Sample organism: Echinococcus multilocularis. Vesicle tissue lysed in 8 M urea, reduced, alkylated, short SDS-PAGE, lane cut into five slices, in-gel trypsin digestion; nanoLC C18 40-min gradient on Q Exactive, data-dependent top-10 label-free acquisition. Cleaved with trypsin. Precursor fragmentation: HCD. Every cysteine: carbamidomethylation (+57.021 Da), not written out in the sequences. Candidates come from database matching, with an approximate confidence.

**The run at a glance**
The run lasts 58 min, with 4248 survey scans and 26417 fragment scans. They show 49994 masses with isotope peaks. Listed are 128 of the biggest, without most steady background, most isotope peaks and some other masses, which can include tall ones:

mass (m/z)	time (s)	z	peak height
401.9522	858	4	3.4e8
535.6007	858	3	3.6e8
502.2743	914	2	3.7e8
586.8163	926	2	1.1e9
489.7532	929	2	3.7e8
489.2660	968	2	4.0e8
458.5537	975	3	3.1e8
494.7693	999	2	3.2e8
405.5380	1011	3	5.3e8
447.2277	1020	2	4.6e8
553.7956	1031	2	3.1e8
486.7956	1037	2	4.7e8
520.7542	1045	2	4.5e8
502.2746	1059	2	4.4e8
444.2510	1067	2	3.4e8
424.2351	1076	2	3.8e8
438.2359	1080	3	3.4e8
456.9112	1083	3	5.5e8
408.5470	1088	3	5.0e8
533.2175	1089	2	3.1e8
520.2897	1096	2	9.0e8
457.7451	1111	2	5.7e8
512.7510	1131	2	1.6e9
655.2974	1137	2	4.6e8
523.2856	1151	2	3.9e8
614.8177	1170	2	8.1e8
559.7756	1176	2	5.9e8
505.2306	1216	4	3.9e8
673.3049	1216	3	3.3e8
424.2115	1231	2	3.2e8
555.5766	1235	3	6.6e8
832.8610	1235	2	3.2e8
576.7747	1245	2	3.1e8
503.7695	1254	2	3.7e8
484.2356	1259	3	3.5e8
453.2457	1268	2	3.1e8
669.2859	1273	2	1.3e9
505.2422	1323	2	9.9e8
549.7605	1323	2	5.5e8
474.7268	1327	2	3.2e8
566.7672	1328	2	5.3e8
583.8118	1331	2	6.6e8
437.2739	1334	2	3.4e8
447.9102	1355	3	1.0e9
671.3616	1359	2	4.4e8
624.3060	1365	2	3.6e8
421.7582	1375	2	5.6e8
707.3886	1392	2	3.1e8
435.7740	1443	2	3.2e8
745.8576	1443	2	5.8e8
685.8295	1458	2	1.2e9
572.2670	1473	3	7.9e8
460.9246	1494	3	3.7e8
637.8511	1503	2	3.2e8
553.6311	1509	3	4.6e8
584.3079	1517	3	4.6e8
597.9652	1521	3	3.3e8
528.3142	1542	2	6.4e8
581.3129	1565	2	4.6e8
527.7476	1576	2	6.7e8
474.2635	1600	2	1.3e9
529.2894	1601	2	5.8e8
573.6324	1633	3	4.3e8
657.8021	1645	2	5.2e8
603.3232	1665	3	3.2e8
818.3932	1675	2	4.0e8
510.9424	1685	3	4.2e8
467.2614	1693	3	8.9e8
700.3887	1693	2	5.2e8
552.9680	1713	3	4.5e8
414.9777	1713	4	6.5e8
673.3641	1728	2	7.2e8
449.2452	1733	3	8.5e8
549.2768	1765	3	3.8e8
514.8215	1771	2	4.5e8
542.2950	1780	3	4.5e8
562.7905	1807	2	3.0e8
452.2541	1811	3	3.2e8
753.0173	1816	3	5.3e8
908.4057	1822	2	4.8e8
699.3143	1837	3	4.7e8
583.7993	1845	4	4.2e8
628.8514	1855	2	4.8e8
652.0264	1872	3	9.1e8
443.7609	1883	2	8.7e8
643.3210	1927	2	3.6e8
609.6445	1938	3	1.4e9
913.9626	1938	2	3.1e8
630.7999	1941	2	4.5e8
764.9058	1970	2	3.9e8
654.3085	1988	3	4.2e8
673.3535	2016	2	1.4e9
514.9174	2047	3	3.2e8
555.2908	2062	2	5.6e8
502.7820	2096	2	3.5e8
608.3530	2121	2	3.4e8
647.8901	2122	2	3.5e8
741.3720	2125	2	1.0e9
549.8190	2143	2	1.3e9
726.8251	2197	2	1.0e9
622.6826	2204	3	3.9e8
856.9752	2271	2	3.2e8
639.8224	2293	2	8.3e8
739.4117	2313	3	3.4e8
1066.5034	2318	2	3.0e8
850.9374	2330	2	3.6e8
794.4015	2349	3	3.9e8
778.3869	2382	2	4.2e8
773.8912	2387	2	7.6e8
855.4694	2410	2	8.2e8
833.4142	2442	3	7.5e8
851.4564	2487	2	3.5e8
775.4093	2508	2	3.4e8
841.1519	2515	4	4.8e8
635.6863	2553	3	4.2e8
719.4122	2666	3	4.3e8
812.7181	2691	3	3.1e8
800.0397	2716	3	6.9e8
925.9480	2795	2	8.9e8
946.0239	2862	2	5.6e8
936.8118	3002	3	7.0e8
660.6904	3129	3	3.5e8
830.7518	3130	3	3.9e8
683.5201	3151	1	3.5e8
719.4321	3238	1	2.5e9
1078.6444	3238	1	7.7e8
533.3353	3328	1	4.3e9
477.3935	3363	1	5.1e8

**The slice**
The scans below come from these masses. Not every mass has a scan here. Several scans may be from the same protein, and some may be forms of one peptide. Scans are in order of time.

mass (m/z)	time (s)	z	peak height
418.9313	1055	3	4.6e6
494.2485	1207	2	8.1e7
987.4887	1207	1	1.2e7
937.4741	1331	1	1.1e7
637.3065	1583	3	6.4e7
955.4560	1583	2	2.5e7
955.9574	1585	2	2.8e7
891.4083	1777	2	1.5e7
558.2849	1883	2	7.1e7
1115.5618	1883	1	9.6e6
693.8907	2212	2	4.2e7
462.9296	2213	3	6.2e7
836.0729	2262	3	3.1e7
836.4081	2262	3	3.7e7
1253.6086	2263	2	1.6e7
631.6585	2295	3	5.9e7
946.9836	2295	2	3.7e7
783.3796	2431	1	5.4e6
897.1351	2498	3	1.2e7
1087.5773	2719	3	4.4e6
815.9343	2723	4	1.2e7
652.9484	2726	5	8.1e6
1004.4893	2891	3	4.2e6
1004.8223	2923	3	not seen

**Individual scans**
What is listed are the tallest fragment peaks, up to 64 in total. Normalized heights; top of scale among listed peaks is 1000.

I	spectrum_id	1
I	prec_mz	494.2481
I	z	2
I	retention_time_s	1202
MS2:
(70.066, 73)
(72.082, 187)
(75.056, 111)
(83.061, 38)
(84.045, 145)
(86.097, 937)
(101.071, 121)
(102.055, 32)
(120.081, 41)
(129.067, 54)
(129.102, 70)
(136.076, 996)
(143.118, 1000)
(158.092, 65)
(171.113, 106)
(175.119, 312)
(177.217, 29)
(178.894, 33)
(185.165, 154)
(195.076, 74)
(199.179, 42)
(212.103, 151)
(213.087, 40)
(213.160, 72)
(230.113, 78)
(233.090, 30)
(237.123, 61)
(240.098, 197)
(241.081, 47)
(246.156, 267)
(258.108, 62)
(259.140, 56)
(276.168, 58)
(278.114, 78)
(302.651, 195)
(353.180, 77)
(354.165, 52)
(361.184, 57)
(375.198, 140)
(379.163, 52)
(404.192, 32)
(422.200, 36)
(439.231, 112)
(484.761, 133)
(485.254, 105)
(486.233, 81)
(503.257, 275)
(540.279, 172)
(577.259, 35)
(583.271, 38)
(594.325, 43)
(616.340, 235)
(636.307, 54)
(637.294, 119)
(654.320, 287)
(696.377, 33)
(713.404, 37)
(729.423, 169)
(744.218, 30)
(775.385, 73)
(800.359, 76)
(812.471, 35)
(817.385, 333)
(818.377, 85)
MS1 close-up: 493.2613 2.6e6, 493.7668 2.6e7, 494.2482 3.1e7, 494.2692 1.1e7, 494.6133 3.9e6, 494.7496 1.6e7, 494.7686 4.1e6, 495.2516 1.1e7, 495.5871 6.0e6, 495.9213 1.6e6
Potential peptides:
#1 GIYNTYTR: 0.99
Source protein: fumarate hydratase (EmuJ_000256500, A0A087W2H9)
Peaks accounted for:
86.097: imm L/I
136.076: imm Y
143.118: a2
158.092: y1-NH3
171.113: b2
175.119: y1
259.140: y2-NH3
276.168: y2
278.114: int(YN)
379.163: int(YNT)
422.200: y3-NH3
439.231: y3
540.279: y4
636.307: y5-H2O
637.294: y5-NH3
654.320: y5
800.359: y6-NH3
817.385: y6
Another precursor seems to contribute: QELLQEAR, 2+, precursor 493.77. Ions: y2 246.156, b2 258.108, y3 375.198, y4 503.257, y5 616.340, y6 729.423

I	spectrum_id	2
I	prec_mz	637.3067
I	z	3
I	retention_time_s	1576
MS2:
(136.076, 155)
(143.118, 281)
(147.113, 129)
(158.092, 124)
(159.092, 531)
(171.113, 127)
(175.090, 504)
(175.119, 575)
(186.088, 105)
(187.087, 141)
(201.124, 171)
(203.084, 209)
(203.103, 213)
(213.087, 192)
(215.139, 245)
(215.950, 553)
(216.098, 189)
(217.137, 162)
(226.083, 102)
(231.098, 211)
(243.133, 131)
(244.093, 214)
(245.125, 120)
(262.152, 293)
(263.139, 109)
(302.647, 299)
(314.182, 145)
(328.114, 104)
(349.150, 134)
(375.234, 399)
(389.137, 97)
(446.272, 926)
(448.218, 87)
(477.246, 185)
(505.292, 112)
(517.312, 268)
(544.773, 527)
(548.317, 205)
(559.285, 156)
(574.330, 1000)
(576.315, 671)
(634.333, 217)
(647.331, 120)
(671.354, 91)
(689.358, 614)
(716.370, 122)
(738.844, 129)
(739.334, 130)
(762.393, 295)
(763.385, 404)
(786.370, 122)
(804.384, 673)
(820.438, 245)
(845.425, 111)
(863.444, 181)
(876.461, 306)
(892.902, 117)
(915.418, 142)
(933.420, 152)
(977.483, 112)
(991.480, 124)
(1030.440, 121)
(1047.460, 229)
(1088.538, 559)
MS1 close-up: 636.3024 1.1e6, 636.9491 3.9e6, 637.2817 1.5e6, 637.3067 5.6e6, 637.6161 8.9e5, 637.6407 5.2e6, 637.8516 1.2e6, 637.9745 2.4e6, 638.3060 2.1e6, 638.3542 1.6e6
Potential peptides:
#1 KGQYVWTNEDDGAALSR: 0.99
Source protein: fumarate hydratase (EmuJ_000256500, A0A087W2H9)
Peaks accounted for:
136.076: imm Y
158.092: y1-NH3
159.092: imm W
175.119: y1
186.088: int(GQ)
201.124: int(LS)
216.098: int(TN)
226.083: int(NE-H2O)
244.093: int(NE)
245.125: y2-NH3
262.152: y2
263.139: int(YV)
314.182: b3
349.150: int(GQY)
375.234: y3
446.272: y4
448.218: int(GQYV)
477.246: b4
517.312: y5
548.317: a5
559.285: b5-NH3
574.330: y6
576.315: b5
689.358: y7
762.393: b6
786.370: y8-H2O
804.384: y8
845.425: b7-H2O
863.444: b7
915.418: y9-H2O
933.420: y9
977.483: b8
1030.440: y10-NH3
1047.460: y10
Another precursor seems to contribute: AMTEGTDDPDLEEAMKR, 3+, precursor 636.95. Ions: b2 203.084, y4 505.292, y5 634.333, y7 876.461, y9 1088.538

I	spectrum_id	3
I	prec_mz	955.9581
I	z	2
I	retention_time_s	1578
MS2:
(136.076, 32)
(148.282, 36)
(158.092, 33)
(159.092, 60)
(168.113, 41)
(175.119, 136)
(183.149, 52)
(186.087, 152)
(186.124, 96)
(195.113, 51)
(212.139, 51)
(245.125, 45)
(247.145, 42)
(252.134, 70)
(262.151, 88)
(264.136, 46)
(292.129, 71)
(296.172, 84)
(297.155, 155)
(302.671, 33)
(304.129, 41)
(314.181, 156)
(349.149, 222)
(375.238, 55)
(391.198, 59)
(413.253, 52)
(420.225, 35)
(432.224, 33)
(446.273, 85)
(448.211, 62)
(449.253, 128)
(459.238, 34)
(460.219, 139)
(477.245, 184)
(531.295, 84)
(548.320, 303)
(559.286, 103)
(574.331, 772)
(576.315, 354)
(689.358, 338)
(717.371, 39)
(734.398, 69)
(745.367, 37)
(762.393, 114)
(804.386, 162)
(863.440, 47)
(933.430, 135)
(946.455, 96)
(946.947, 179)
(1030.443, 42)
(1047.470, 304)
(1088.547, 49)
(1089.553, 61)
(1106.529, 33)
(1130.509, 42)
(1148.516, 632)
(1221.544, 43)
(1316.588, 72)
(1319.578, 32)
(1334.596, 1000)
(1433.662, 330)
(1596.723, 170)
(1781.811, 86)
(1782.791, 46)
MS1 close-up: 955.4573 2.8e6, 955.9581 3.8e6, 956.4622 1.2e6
Potential peptides:
#1 KGQYVWTNEDDGAALSR via the M+1 peak: 0.99
Source protein: fumarate hydratase (EmuJ_000256500, A0A087W2H9)
Peaks accounted for:
136.076: imm Y
158.092: y1-NH3
159.092: imm W
168.113: b2-H2O
175.119: y1
186.087: int(GQ)
186.124: b2
245.125: y2-NH3
262.151: y2
264.136: int(QY-CO)
292.129: int(QY)
296.172: b3-H2O
297.155: b3-NH3
314.181: b3
349.149: int(GQY)
375.238: y3
391.198: int(QYV)
446.273: y4
449.253: a4
459.238: b4-H2O
460.219: b4-NH3
477.245: b4
548.320: a5
559.286: b5-NH3
574.331: y6
576.315: b5
689.358: y7
734.398: a6
745.367: b6-NH3
762.393: b6
804.386: y8
863.440: b7
933.430: y9
946.455: prec-H2O++
946.947: prec-NH3++
1030.443: y10-NH3
1047.470: y10
1106.529: b9
1130.509: y11-H2O
1148.516: y11
1221.544: b10
1316.588: y12-H2O
1334.596: y12
1433.662: y13
1596.723: y14
1781.811: y16

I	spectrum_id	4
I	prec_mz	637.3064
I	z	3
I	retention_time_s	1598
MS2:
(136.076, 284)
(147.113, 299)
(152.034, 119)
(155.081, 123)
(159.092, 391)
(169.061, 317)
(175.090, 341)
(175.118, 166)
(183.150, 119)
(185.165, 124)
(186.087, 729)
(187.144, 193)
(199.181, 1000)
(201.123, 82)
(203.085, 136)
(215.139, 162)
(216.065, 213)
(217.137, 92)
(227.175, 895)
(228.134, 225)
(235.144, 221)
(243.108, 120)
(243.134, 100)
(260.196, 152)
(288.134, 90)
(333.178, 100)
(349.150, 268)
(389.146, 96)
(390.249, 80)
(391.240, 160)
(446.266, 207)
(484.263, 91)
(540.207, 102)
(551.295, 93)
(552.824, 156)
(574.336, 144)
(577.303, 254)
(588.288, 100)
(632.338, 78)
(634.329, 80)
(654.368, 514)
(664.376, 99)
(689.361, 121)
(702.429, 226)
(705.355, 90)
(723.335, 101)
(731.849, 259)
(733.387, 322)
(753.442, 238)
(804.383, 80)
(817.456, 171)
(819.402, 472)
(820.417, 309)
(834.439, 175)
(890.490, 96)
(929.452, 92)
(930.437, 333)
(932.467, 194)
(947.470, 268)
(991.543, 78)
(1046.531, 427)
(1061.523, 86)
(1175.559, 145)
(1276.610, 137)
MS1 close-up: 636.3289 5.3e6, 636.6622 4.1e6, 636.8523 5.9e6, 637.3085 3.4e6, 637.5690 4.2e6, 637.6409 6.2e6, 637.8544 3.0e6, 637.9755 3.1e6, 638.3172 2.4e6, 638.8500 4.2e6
The same neutral mass and time as scan 2, whose y4, y6, y7 and y8 recur. So this is probably the same peptide, although on its own this scan gives no match.
Potential peptides: not identified
Seems to contain ions of: LLVQNQGEMLK, 2+, precursor 636.85. Ions: y1 147.113, b2 227.175, y2 260.196, y3 391.240, y5 577.303, y6 705.355, y7 819.402, y9 1046.531

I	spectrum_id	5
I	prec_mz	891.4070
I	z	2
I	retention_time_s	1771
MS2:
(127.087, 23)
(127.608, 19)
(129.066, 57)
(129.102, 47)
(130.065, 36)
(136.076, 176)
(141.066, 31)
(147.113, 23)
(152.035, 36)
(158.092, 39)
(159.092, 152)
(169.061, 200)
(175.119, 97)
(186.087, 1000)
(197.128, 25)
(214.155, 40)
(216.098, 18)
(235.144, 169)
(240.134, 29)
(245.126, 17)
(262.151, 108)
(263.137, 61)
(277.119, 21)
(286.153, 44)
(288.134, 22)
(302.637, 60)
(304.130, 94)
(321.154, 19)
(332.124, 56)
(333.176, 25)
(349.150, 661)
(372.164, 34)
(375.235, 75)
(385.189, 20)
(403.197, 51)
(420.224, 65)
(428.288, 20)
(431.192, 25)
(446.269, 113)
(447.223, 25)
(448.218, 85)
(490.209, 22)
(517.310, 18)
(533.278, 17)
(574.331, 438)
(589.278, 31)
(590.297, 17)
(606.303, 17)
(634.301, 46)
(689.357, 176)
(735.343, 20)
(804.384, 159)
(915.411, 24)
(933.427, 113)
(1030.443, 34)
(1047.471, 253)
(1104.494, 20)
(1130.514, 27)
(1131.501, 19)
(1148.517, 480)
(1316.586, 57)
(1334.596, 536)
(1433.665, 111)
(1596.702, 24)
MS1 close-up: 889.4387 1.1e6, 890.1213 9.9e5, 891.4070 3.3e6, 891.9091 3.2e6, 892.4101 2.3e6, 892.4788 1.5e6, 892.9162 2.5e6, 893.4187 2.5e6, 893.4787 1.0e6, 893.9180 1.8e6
Relative to scan 2, the neutral mass is about 128.10 Da lighter. Recurring here: scan 2's y3, y4, y5, y6, y7, y8, y9 and y10. Shifted by that mass: scan 2's b3 to 186.087 (b2 here), b4 to 349.150 (b3 here), b5 to 448.218 (b4 here), b6 to 634.301 (b5 here), b7 to 735.343 (b6 here).
Potential peptides:
#1 GQYVWTNEDDGAALSR: 0.99
Source protein: fumarate hydratase (EmuJ_000256500, A0A087W2H9)
Peaks accounted for:
129.066: int(GA)
136.076: imm Y
158.092: a2
159.092: imm W
169.061: b2-NH3
175.119: y1
186.087: b2
216.098: int(TN)
235.144: int(YV-CO)
245.126: y2-NH3
262.151: y2
263.137: int(YV)
286.153: int(VW)
288.134: int(WT)
321.154: a3
332.124: b3-NH3
349.150: b3
375.235: y3
420.224: a4
431.192: b4-NH3
446.269: y4
448.218: b4
517.310: y5
574.331: y6
606.303: a5
634.301: b5
689.357: y7
735.343: b6
804.384: y8
915.411: y9-H2O
933.427: y9
1030.443: y10-NH3
1047.471: y10
1130.514: y11-H2O
1148.517: y11
1316.586: y12-H2O
1334.596: y12
1433.665: y13

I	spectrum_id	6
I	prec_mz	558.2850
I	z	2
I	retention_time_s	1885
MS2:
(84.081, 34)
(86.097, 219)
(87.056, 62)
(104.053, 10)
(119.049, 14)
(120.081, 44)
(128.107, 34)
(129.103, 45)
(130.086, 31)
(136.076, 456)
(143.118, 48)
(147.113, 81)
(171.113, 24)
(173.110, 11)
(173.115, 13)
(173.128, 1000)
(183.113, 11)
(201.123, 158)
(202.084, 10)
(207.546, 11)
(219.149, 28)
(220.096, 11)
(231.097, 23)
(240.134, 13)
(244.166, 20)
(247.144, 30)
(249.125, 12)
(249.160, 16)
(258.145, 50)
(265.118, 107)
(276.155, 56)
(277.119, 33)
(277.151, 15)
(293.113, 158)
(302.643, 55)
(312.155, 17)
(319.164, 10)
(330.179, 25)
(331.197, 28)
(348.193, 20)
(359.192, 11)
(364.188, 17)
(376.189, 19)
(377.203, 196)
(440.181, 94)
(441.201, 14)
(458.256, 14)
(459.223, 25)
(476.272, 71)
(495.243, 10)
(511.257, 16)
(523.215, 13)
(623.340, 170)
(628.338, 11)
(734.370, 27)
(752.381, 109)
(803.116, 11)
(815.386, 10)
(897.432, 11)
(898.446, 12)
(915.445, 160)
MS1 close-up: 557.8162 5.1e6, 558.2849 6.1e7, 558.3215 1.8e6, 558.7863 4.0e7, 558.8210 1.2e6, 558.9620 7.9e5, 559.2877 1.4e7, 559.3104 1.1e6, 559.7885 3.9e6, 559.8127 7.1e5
Potential peptides:
#1 SLYEFVTEK: 0.99
Source protein: fumarate hydratase (EmuJ_000256500, A0A087W2H9)
Peaks accounted for:
84.081: imm K-NH3
86.097: imm L/I
120.081: imm F
129.103: y1-H2O
130.086: y1-NH3
136.076: imm Y
147.113: y1
173.128: a2
183.113: b2-H2O
201.123: b2
219.149: int(FV-CO)
231.097: int(TE)
247.144: int(FV)
249.125: int(EF-CO)
258.145: y2-H2O
265.118: int(YE-CO)
276.155: y2
277.119: int(EF)
293.113: int(YE)
330.179: int(FVT-H2O)
348.193: int(FVT)
359.192: y3-H2O
364.188: b3
376.189: int(EFV)
377.203: y3
440.181: int(YEF)
458.256: y4-H2O
476.272: y4
623.340: y5
734.370: y6-H2O
752.381: y6
897.432: y7-H2O
915.445: y7

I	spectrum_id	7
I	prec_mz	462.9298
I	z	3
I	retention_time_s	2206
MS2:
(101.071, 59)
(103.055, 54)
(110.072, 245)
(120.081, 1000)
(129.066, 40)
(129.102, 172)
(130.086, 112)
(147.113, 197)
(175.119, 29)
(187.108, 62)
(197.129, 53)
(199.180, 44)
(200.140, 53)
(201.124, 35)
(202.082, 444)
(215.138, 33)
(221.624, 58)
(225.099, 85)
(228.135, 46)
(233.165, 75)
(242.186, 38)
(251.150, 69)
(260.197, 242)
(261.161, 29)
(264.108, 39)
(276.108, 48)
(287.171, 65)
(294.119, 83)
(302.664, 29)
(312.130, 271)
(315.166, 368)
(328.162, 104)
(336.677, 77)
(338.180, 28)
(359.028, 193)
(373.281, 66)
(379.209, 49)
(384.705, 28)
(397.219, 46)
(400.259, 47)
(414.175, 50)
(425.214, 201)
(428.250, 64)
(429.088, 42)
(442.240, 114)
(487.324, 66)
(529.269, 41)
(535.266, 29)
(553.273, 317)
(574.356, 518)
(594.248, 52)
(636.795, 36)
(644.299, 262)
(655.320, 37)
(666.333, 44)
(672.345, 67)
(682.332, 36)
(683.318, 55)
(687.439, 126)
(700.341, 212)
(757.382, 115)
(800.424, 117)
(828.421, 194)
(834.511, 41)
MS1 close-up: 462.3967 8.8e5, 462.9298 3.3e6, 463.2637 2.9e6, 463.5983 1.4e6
Potential peptides:
#1 SSHLQFLSNILK: 0.99
Source protein: fumarate hydratase (EmuJ_000256500, A0A087W2H9)
Peaks accounted for:
101.071: imm Q
110.072: imm H
120.081: imm F
129.102: y1-H2O
130.086: y1-NH3
147.113: y1
200.140: int(NI-CO)
201.124: int(LS)
202.082: int(SN)
225.099: int(SH)
228.135: int(NI)
233.165: int(FL-CO)
242.186: y2-H2O
251.150: int(HL)
260.197: y2
261.161: int(FL)
294.119: b3-H2O
312.130: b3
315.166: int(LSN)
338.180: int(SHL)
373.281: y3
379.209: int(HLQ)
397.219: a4
425.214: b4
428.250: int(LSNI)
487.324: y4
535.266: b5-H2O
553.273: b5
574.356: y5
672.345: a6
682.332: b6-H2O
683.318: b6-NH3
687.439: y6
700.341: b6
834.511: y7

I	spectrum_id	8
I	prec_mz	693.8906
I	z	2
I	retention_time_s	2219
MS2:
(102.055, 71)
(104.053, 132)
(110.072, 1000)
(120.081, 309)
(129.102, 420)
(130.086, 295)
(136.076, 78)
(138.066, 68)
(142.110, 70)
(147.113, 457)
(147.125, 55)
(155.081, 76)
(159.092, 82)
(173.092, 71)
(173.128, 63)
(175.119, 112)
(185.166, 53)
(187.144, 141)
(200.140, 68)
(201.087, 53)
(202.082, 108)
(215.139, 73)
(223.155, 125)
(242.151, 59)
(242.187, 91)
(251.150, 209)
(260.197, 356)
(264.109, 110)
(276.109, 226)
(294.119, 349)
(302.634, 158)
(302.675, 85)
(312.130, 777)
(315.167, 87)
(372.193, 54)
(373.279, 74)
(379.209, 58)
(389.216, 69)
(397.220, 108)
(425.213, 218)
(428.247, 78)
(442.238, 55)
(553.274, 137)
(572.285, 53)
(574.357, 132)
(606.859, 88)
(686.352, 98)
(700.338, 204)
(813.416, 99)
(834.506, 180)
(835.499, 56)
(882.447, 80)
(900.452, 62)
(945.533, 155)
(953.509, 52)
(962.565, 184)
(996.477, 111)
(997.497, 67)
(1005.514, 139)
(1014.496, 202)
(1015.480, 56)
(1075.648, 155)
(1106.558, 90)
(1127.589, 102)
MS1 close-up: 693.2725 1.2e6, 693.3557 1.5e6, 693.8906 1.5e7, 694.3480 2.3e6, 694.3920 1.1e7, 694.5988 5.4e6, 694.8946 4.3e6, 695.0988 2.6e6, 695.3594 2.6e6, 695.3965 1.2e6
Same neutral mass as scan 7, at another charge and at about the same time. The peaks in common include scan 7's b4, b5, b6, y1, y2, y3, y5 and y7.
Potential peptides:
#1 SSHLQFLSNILK: 0.99
Source protein: fumarate hydratase (EmuJ_000256500, A0A087W2H9)
Peaks accounted for:
110.072: imm H
120.081: imm F
129.102: y1-H2O
130.086: y1-NH3
147.113: y1
202.082: int(SN)
223.155: int(HL-CO)
242.151: int(LQ)
242.187: y2-H2O
251.150: int(HL)
260.197: y2
294.119: b3-H2O
312.130: b3
315.167: int(LSN)
373.279: y3
379.209: int(HLQ)
389.216: int(LQF)
397.220: a4
425.213: b4
428.247: int(LSNI)
553.274: b5
574.357: y5
606.859: y10++
700.338: b6
813.416: b7
834.506: y7
882.447: b8-H2O
900.452: b8
945.533: y8-NH3
962.565: y8
996.477: b9-H2O
1014.496: b9
1075.648: y9
1127.589: b10

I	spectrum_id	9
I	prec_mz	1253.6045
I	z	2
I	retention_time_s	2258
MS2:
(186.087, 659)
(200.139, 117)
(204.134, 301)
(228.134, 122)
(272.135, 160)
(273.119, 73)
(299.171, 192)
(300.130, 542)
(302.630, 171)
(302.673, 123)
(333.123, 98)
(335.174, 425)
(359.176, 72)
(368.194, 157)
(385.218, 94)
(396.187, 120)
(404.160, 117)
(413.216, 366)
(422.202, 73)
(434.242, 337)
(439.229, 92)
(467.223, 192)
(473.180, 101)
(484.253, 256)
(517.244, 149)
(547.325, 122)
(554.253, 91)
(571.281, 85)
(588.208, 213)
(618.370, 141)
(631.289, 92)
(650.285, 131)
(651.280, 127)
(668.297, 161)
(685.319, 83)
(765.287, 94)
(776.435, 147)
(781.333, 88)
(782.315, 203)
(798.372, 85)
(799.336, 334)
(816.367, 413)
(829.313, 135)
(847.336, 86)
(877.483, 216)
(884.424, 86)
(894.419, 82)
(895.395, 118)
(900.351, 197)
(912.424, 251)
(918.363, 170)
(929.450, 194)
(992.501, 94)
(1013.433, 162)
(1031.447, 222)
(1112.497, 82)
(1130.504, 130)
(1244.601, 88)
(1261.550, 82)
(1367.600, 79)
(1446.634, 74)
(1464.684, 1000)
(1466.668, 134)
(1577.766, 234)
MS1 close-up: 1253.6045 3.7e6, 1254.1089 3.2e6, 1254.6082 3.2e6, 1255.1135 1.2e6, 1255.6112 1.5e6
Potential peptides:
#1 NANIASNMILPSCQDTGTAIVMGK: 0.99
Source protein: fumarate hydratase (EmuJ_000256500, A0A087W2H9)
Peaks accounted for:
186.087: b2
200.139: int(NI-CO)
204.134: y2
228.134: int(NI)
272.135: a3
273.119: int(ASN)
299.171: int(ANI)
300.130: b3
333.123: int(SNM)
335.174: y3
359.176: int(NMI)
385.218: a4
396.187: b4-NH3
404.160: int(ASNM)
413.216: b4
434.242: y4
467.223: b5-NH3
473.180: int(PSCQ)
484.253: b5
547.325: y5
554.253: b6-NH3
571.281: b6
588.208: int(PSCQD)
618.370: y6
668.297: b7-NH3
685.319: b7
776.435: y8
799.336: b8-NH3
816.367: b8
877.483: y9
912.424: b9-NH3
929.450: b9
992.501: y10
1244.601: prec-H2O++
1464.684: y14
1577.766: y15

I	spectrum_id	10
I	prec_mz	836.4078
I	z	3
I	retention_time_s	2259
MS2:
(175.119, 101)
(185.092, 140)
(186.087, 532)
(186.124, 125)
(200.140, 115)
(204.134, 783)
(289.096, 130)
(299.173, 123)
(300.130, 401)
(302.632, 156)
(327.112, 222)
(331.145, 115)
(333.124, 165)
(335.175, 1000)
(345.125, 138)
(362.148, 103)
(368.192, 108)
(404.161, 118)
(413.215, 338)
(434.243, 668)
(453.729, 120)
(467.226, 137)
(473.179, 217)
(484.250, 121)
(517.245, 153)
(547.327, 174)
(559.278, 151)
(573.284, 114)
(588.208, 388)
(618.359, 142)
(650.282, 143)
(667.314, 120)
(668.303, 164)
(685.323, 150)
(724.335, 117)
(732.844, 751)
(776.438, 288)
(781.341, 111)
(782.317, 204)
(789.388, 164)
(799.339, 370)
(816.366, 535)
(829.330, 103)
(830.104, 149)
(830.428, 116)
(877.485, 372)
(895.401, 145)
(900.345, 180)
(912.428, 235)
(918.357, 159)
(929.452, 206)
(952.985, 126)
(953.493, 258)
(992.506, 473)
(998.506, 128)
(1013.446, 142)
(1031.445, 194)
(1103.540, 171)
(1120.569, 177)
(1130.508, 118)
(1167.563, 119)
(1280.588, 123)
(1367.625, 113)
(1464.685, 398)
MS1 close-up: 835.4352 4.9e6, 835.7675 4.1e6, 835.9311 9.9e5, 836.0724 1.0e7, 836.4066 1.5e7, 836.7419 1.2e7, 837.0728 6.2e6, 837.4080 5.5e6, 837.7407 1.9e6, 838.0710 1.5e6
Potential peptides:
#1 NANIASNMILPSCQDTGTAIVMGK via the M+1 peak: 0.99
Source protein: fumarate hydratase (EmuJ_000256500, A0A087W2H9)
Peaks accounted for:
185.092: int(PS)
186.087: b2
186.124: y2-H2O
204.134: y2
289.096: int(CQ)
299.173: int(ANI)
300.130: b3
327.112: int(PSC-H2O)
333.124: int(SNM)
335.175: y3
345.125: int(PSC)
404.161: int(ASNM)
413.215: b4
434.243: y4
467.226: b5-NH3
473.179: int(PSCQ)
484.250: b5
547.327: y5
588.208: int(PSCQD)
618.359: y6
667.314: b7-H2O
668.303: b7-NH3
685.323: b7
724.335: y14-NH3++
732.844: y14++
776.438: y8
789.388: y15++
799.339: b8-NH3
816.366: b8
877.485: y9
912.428: b9-NH3
929.452: b9
992.506: y10
1103.540: y11-NH3
1120.569: y11
1280.588: y12
1367.625: y13
1464.685: y14

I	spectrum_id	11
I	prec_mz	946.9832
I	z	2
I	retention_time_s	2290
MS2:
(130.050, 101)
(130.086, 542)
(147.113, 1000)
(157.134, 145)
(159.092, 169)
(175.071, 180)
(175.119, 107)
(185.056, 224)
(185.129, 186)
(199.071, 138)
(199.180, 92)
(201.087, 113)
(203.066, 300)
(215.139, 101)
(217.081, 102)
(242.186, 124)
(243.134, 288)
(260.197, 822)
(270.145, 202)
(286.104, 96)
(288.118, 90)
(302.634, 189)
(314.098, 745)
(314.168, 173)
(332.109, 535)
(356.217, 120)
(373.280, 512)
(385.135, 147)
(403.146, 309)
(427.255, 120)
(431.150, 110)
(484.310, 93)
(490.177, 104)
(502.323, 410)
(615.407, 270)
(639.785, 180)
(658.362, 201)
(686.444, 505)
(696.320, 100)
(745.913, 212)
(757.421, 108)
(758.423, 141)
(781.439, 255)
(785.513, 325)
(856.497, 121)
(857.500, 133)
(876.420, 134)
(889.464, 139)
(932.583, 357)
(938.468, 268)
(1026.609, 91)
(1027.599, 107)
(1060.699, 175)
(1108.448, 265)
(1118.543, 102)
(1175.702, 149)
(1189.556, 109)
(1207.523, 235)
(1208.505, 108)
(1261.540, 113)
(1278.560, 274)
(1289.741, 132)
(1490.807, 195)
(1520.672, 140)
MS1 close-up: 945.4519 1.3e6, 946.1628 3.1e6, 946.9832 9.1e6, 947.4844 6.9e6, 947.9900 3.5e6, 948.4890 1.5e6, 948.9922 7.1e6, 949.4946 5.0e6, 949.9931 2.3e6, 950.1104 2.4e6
Potential peptides:
#1 DSEASNNDKFVALELLK: 0.99
Source protein: fumarate hydratase (EmuJ_000256500, A0A087W2H9)
Peaks accounted for:
130.086: y1-NH3
147.113: y1
157.134: int(AL-CO)
175.071: a2
185.056: b2-H2O
185.129: int(AL)
199.071: int(SE-H2O)
201.087: int(EA)
203.066: b2
215.139: int(LE-CO)
217.081: int(SE)
242.186: y2-H2O
243.134: int(LE)
260.197: y2
288.118: int(SEA)
314.098: b3-H2O
314.168: int(ALE)
332.109: b3
356.217: int(LEL)
373.280: y3
385.135: b4-H2O
403.146: b4
427.255: int(ALEL)
431.150: int(SNND)
484.310: y4-H2O
490.177: b5
502.323: y4
615.407: y5
639.785: b12++
686.444: y6
696.320: b13++
745.913: y13++
781.439: y14++
785.513: y7
889.464: y16++
932.583: y8
938.468: prec-NH3++
1108.448: b10
1175.702: y10
1207.523: b11
1261.540: b12-NH3
1278.560: b12
1289.741: y11
1490.807: y13
1520.672: b14

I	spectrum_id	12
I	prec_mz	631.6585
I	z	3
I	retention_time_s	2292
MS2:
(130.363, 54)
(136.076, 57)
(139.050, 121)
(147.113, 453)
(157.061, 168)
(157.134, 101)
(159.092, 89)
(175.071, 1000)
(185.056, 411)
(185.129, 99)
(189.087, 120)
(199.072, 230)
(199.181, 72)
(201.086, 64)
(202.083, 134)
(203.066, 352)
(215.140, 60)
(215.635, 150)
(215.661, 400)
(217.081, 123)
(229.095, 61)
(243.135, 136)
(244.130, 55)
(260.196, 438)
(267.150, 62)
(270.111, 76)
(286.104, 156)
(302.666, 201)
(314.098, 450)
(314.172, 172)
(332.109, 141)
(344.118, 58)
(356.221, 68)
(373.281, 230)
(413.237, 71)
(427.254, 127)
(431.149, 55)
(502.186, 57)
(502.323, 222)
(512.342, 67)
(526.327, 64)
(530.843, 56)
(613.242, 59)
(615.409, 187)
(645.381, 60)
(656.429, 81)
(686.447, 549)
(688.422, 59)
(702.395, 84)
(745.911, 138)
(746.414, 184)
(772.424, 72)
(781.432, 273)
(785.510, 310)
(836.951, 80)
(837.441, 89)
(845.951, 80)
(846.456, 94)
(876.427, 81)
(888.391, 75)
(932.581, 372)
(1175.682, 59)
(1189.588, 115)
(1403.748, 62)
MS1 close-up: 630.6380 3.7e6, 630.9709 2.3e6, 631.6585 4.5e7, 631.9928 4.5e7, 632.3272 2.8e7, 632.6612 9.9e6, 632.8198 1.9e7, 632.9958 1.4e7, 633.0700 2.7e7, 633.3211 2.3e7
Same neutral mass as scan 11, in a different charge state and at about the same time. The peaks in common include that scan's y4, y5, y6, y7, y8, y10, y13++ and y14++.
Potential peptides:
#1 DSEASNNDKFVALELLK: 0.99
Source protein: fumarate hydratase (EmuJ_000256500, A0A087W2H9)
Peaks accounted for:
147.113: y1
157.134: int(AL-CO)
175.071: a2
185.056: b2-H2O
185.129: int(AL)
189.087: int(SE-CO)
199.072: int(SE-H2O)
201.086: int(EA)
202.083: int(SN)
203.066: b2
215.140: int(LE-CO)
217.081: int(SE)
229.095: int(NN)
243.135: int(LE)
244.130: int(DK)
260.196: y2
314.098: b3-H2O
314.172: int(ALE)
332.109: b3
344.118: int(NND)
373.281: y3
413.237: int(VALE)
427.254: int(ALEL)
431.149: int(SNND)
502.323: y4
530.843: y9++
615.409: y5
645.381: y11++
686.447: y6
702.395: y12++
745.911: y13++
746.414: y13++ isotope
772.424: y14-H2O++
781.432: y14++
785.510: y7
836.951: y15-H2O++
837.441: y15-NH3++
845.951: y15++
846.456: y15++ isotope
932.581: y8
1175.682: y10

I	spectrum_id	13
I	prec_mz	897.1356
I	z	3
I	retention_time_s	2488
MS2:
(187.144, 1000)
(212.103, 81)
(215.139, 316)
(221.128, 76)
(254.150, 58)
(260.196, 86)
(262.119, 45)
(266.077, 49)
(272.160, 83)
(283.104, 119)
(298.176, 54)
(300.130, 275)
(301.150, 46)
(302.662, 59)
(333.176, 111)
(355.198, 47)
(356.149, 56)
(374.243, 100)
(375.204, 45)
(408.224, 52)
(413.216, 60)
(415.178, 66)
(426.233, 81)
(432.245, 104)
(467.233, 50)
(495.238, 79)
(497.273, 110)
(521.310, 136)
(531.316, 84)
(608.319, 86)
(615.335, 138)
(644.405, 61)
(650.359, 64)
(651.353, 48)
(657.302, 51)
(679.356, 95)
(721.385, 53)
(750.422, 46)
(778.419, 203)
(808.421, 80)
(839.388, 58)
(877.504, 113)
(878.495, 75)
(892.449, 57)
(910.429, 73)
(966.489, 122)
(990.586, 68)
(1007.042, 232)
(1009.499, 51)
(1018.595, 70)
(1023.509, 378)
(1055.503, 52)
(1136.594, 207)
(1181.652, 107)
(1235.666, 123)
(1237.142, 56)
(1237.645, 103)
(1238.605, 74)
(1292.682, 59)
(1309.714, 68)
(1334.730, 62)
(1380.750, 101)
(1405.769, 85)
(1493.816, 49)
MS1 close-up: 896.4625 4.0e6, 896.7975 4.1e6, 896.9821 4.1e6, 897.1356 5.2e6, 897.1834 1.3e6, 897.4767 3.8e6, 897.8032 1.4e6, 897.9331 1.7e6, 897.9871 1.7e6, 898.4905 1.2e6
Potential peptides:
#1 TLGTAACPPYHLAVVIGGTSAEFNLK via the M+2 peak: 0.99
Source protein: fumarate hydratase (EmuJ_000256500, A0A087W2H9)
Peaks accounted for:
187.144: a2
215.139: b2
254.150: b3-H2O
260.196: y2
262.119: int(FN)
272.160: b3
301.150: int(GTAA)
355.198: b4-H2O
374.243: y3
375.204: int(FNL)
426.233: b5-H2O
495.238: int(PPYH)
497.273: b6-H2O
521.310: y4
608.319: int(PPYHL)
650.359: y5
657.302: b7-H2O
679.356: int(PPYHLA)
721.385: y6
808.421: y7
892.449: y8-NH3
966.489: y9
1007.042: y19++
1023.509: y10
1136.594: y11
1235.666: y12
1237.142: y24++
1237.645: y24++ isotope
1334.730: y13
1405.769: y14

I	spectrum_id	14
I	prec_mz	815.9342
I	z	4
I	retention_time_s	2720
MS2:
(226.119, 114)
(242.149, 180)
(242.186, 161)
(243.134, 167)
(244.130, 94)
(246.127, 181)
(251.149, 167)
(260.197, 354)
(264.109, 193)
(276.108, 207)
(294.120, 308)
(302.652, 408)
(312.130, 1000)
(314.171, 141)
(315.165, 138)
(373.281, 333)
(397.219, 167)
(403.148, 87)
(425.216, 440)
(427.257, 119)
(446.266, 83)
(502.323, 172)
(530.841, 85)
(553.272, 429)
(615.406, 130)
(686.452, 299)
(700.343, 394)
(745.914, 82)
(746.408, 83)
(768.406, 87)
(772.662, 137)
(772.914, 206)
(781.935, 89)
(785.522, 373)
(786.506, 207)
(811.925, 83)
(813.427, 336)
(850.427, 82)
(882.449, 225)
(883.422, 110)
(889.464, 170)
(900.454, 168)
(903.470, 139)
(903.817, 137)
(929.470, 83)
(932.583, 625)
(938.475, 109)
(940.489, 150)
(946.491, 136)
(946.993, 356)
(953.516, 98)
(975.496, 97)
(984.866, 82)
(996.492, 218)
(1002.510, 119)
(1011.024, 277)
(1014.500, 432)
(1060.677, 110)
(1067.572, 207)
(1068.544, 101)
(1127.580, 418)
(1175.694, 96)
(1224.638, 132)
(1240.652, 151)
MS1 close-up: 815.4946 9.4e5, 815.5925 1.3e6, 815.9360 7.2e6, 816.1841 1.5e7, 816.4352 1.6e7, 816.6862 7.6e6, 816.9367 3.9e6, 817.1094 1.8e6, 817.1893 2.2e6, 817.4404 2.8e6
Against scan 12, the neutral mass is about 1367.75 Da heavier. The peaks in common include that scan's y4, y5, y6, y7, y8, y9++, y10 and y13++.
Potential peptides:
#1 SSHLQFLSNILKDSEASNNDKFVALELLK: 0.99
Source protein: fumarate hydratase (EmuJ_000256500, A0A087W2H9)
Peaks accounted for:
242.149: int(LQ)
242.186: y2-H2O
243.134: int(LE)
244.130: int(KD)
251.149: int(HL)
260.197: y2
294.120: b3-H2O
312.130: b3
314.171: int(ALE)
315.165: int(LSN)
373.281: y3
397.219: a4
403.148: int(DSEA)
425.216: b4
427.257: int(ALEL)
502.323: y4
530.841: y9++
553.272: b5
615.406: y5
686.452: y6
700.343: b6
745.914: y13++
746.408: y13++ isotope
772.914: y14-NH3++
785.522: y7
813.427: b7
850.427: b15++
882.449: b8-H2O
883.422: b8-NH3
889.464: y16++
900.454: b8
929.470: b17++
932.583: y8
938.475: y17-NH3++
946.993: y17++
996.492: b9-H2O
1002.510: y18-NH3++
1011.024: y18++
1014.500: b9
1060.677: y9
1067.572: y19++
1127.580: b10
1175.694: y10
1224.638: y22++
1240.652: b11

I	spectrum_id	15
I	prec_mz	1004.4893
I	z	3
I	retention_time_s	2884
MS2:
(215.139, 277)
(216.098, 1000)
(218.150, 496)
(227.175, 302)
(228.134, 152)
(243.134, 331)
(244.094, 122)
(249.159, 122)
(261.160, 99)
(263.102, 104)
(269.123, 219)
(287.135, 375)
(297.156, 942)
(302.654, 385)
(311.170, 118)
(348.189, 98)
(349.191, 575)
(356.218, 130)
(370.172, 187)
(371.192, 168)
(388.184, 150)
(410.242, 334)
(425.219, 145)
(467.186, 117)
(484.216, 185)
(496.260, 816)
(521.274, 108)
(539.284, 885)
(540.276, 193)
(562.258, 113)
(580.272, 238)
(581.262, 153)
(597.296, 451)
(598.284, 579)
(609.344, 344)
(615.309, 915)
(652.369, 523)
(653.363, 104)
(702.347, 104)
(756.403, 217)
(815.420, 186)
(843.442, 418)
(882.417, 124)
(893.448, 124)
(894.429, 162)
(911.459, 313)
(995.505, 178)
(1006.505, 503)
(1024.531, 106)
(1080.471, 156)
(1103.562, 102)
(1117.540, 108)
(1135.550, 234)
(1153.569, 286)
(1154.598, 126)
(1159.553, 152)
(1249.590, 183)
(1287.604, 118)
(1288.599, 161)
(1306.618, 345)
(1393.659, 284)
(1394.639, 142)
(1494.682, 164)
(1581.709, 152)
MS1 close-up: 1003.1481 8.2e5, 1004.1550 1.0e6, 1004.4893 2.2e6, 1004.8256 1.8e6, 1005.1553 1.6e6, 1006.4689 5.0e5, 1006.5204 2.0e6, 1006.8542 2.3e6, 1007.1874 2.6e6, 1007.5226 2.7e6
Potential peptides:
#1 NTATNLPAQIEIYSTSGNEYSFLFMAK via the M+1 peak: 0.99
Source protein: fumarate hydratase (EmuJ_000256500, A0A087W2H9)
Peaks accounted for:
215.139: int(IE-CO)
216.098: b2
218.150: y2
228.134: int(NL)
243.134: int(IE)
244.094: int(NE)
261.160: int(FL)
269.123: b3-H2O
287.135: b3
297.156: int(PAQ)
348.189: int(SFL)
349.191: y3
356.218: int(IEI)
370.172: b4-H2O
371.192: int(QIE)
388.184: b4
410.242: int(LPAQ)
484.216: b5-H2O
496.260: y4
539.284: int(PAQIE)
597.296: b6-H2O
598.284: b6-NH3
609.344: y5
615.309: b6
652.369: int(PAQIEI)
756.403: y6
843.442: y7
893.448: b9-H2O
894.429: b9-NH3
911.459: b9
1006.505: y8
1117.540: y9-H2O
1135.550: y9
1249.590: y10
1288.599: y11-H2O
1306.618: y11
1393.659: y12
1494.682: y13
1581.709: y14

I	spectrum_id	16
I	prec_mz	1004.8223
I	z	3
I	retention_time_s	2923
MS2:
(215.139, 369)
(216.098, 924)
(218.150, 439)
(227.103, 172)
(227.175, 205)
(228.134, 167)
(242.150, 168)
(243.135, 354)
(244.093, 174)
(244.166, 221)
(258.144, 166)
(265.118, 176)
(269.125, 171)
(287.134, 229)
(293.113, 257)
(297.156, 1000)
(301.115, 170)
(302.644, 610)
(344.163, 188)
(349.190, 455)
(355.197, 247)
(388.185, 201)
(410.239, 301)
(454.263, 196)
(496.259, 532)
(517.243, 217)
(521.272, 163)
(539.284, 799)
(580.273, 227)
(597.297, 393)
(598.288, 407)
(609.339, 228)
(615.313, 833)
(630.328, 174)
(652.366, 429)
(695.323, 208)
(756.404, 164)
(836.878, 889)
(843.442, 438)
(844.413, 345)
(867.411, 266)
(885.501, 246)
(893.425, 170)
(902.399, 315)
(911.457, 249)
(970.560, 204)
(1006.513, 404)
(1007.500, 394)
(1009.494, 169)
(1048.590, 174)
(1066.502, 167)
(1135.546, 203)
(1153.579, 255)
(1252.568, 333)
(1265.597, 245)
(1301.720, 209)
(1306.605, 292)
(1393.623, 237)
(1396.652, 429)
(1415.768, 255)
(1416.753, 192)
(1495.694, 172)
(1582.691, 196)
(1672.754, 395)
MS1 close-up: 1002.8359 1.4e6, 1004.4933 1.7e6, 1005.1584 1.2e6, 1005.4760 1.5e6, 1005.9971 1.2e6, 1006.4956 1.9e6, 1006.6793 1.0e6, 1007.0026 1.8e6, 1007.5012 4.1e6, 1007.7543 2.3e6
Potential peptides:
#1 NTATNLPAQIEIYSTSGNEYSFLFMAK via the M+2 peak: 0.98
Source protein: fumarate hydratase (EmuJ_000256500, A0A087W2H9)
Peaks accounted for:
216.098: b2
218.150: y2
269.125: b3-H2O
287.134: b3
297.156: int(PAQ)
301.115: int(GNE)
349.190: y3
388.185: b4
410.239: int(LPAQ)
496.259: y4
539.284: int(PAQIE)
597.297: b6-H2O
598.288: b6-NH3
609.339: y5
615.313: b6
652.366: int(PAQIEI)
695.323: b7-NH3
756.404: y6
843.442: y7
911.457: b9
1006.513: y8
1007.500: b10-NH3
1135.546: y9
1153.579: b11
1306.605: y11
1393.623: y12

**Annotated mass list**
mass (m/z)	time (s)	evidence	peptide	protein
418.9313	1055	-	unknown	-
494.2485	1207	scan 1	GIYNTYTR	fumarate hydratase (A0A087W2H9)
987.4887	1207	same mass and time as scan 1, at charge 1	GIYNTYTR	fumarate hydratase (A0A087W2H9)
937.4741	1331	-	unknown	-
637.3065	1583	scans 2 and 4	KGQYVWTNEDDGAALSR	fumarate hydratase (A0A087W2H9)
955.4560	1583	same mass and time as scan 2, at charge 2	KGQYVWTNEDDGAALSR	fumarate hydratase (A0A087W2H9)
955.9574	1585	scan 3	KGQYVWTNEDDGAALSR via the M+1 peak	fumarate hydratase (A0A087W2H9)
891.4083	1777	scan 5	GQYVWTNEDDGAALSR	fumarate hydratase (A0A087W2H9)
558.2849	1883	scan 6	SLYEFVTEK	fumarate hydratase (A0A087W2H9)
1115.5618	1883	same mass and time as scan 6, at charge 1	SLYEFVTEK	fumarate hydratase (A0A087W2H9)
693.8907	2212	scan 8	SSHLQFLSNILK	fumarate hydratase (A0A087W2H9)
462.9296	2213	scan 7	SSHLQFLSNILK	fumarate hydratase (A0A087W2H9)
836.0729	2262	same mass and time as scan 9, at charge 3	NANIASNMILPSCQDTGTAIVMGK	fumarate hydratase (A0A087W2H9)
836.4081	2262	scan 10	NANIASNMILPSCQDTGTAIVMGK via the M+1 peak	fumarate hydratase (A0A087W2H9)
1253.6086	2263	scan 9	NANIASNMILPSCQDTGTAIVMGK	fumarate hydratase (A0A087W2H9)
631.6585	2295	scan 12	DSEASNNDKFVALELLK	fumarate hydratase (A0A087W2H9)
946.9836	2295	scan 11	DSEASNNDKFVALELLK	fumarate hydratase (A0A087W2H9)
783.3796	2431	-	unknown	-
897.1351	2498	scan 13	TLGTAACPPYHLAVVIGGTSAEFNLK via the M+2 peak	fumarate hydratase (A0A087W2H9)
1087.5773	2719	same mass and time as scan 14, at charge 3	SSHLQFLSNILKDSEASNNDKFVALELLK	fumarate hydratase (A0A087W2H9)
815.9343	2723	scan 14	SSHLQFLSNILKDSEASNNDKFVALELLK	fumarate hydratase (A0A087W2H9)
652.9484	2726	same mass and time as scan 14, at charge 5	SSHLQFLSNILKDSEASNNDKFVALELLK	fumarate hydratase (A0A087W2H9)
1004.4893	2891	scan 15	NTATNLPAQIEIYSTSGNEYSFLFMAK via the M+1 peak	fumarate hydratase (A0A087W2H9)
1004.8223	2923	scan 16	NTATNLPAQIEIYSTSGNEYSFLFMAK via the M+2 peak	fumarate hydratase (A0A087W2H9)

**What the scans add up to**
- Scans 1, 2, 3, 5, 6, 7, 8, 9, 10, 11, 12, 13, 14, 15 and 16: 10 peptides of fumarate hydratase (EmuJ_000256500, A0A087W2H9). These scans cover residues 87-164, 182-208, 230-238 and 241-266 of its 563 residues.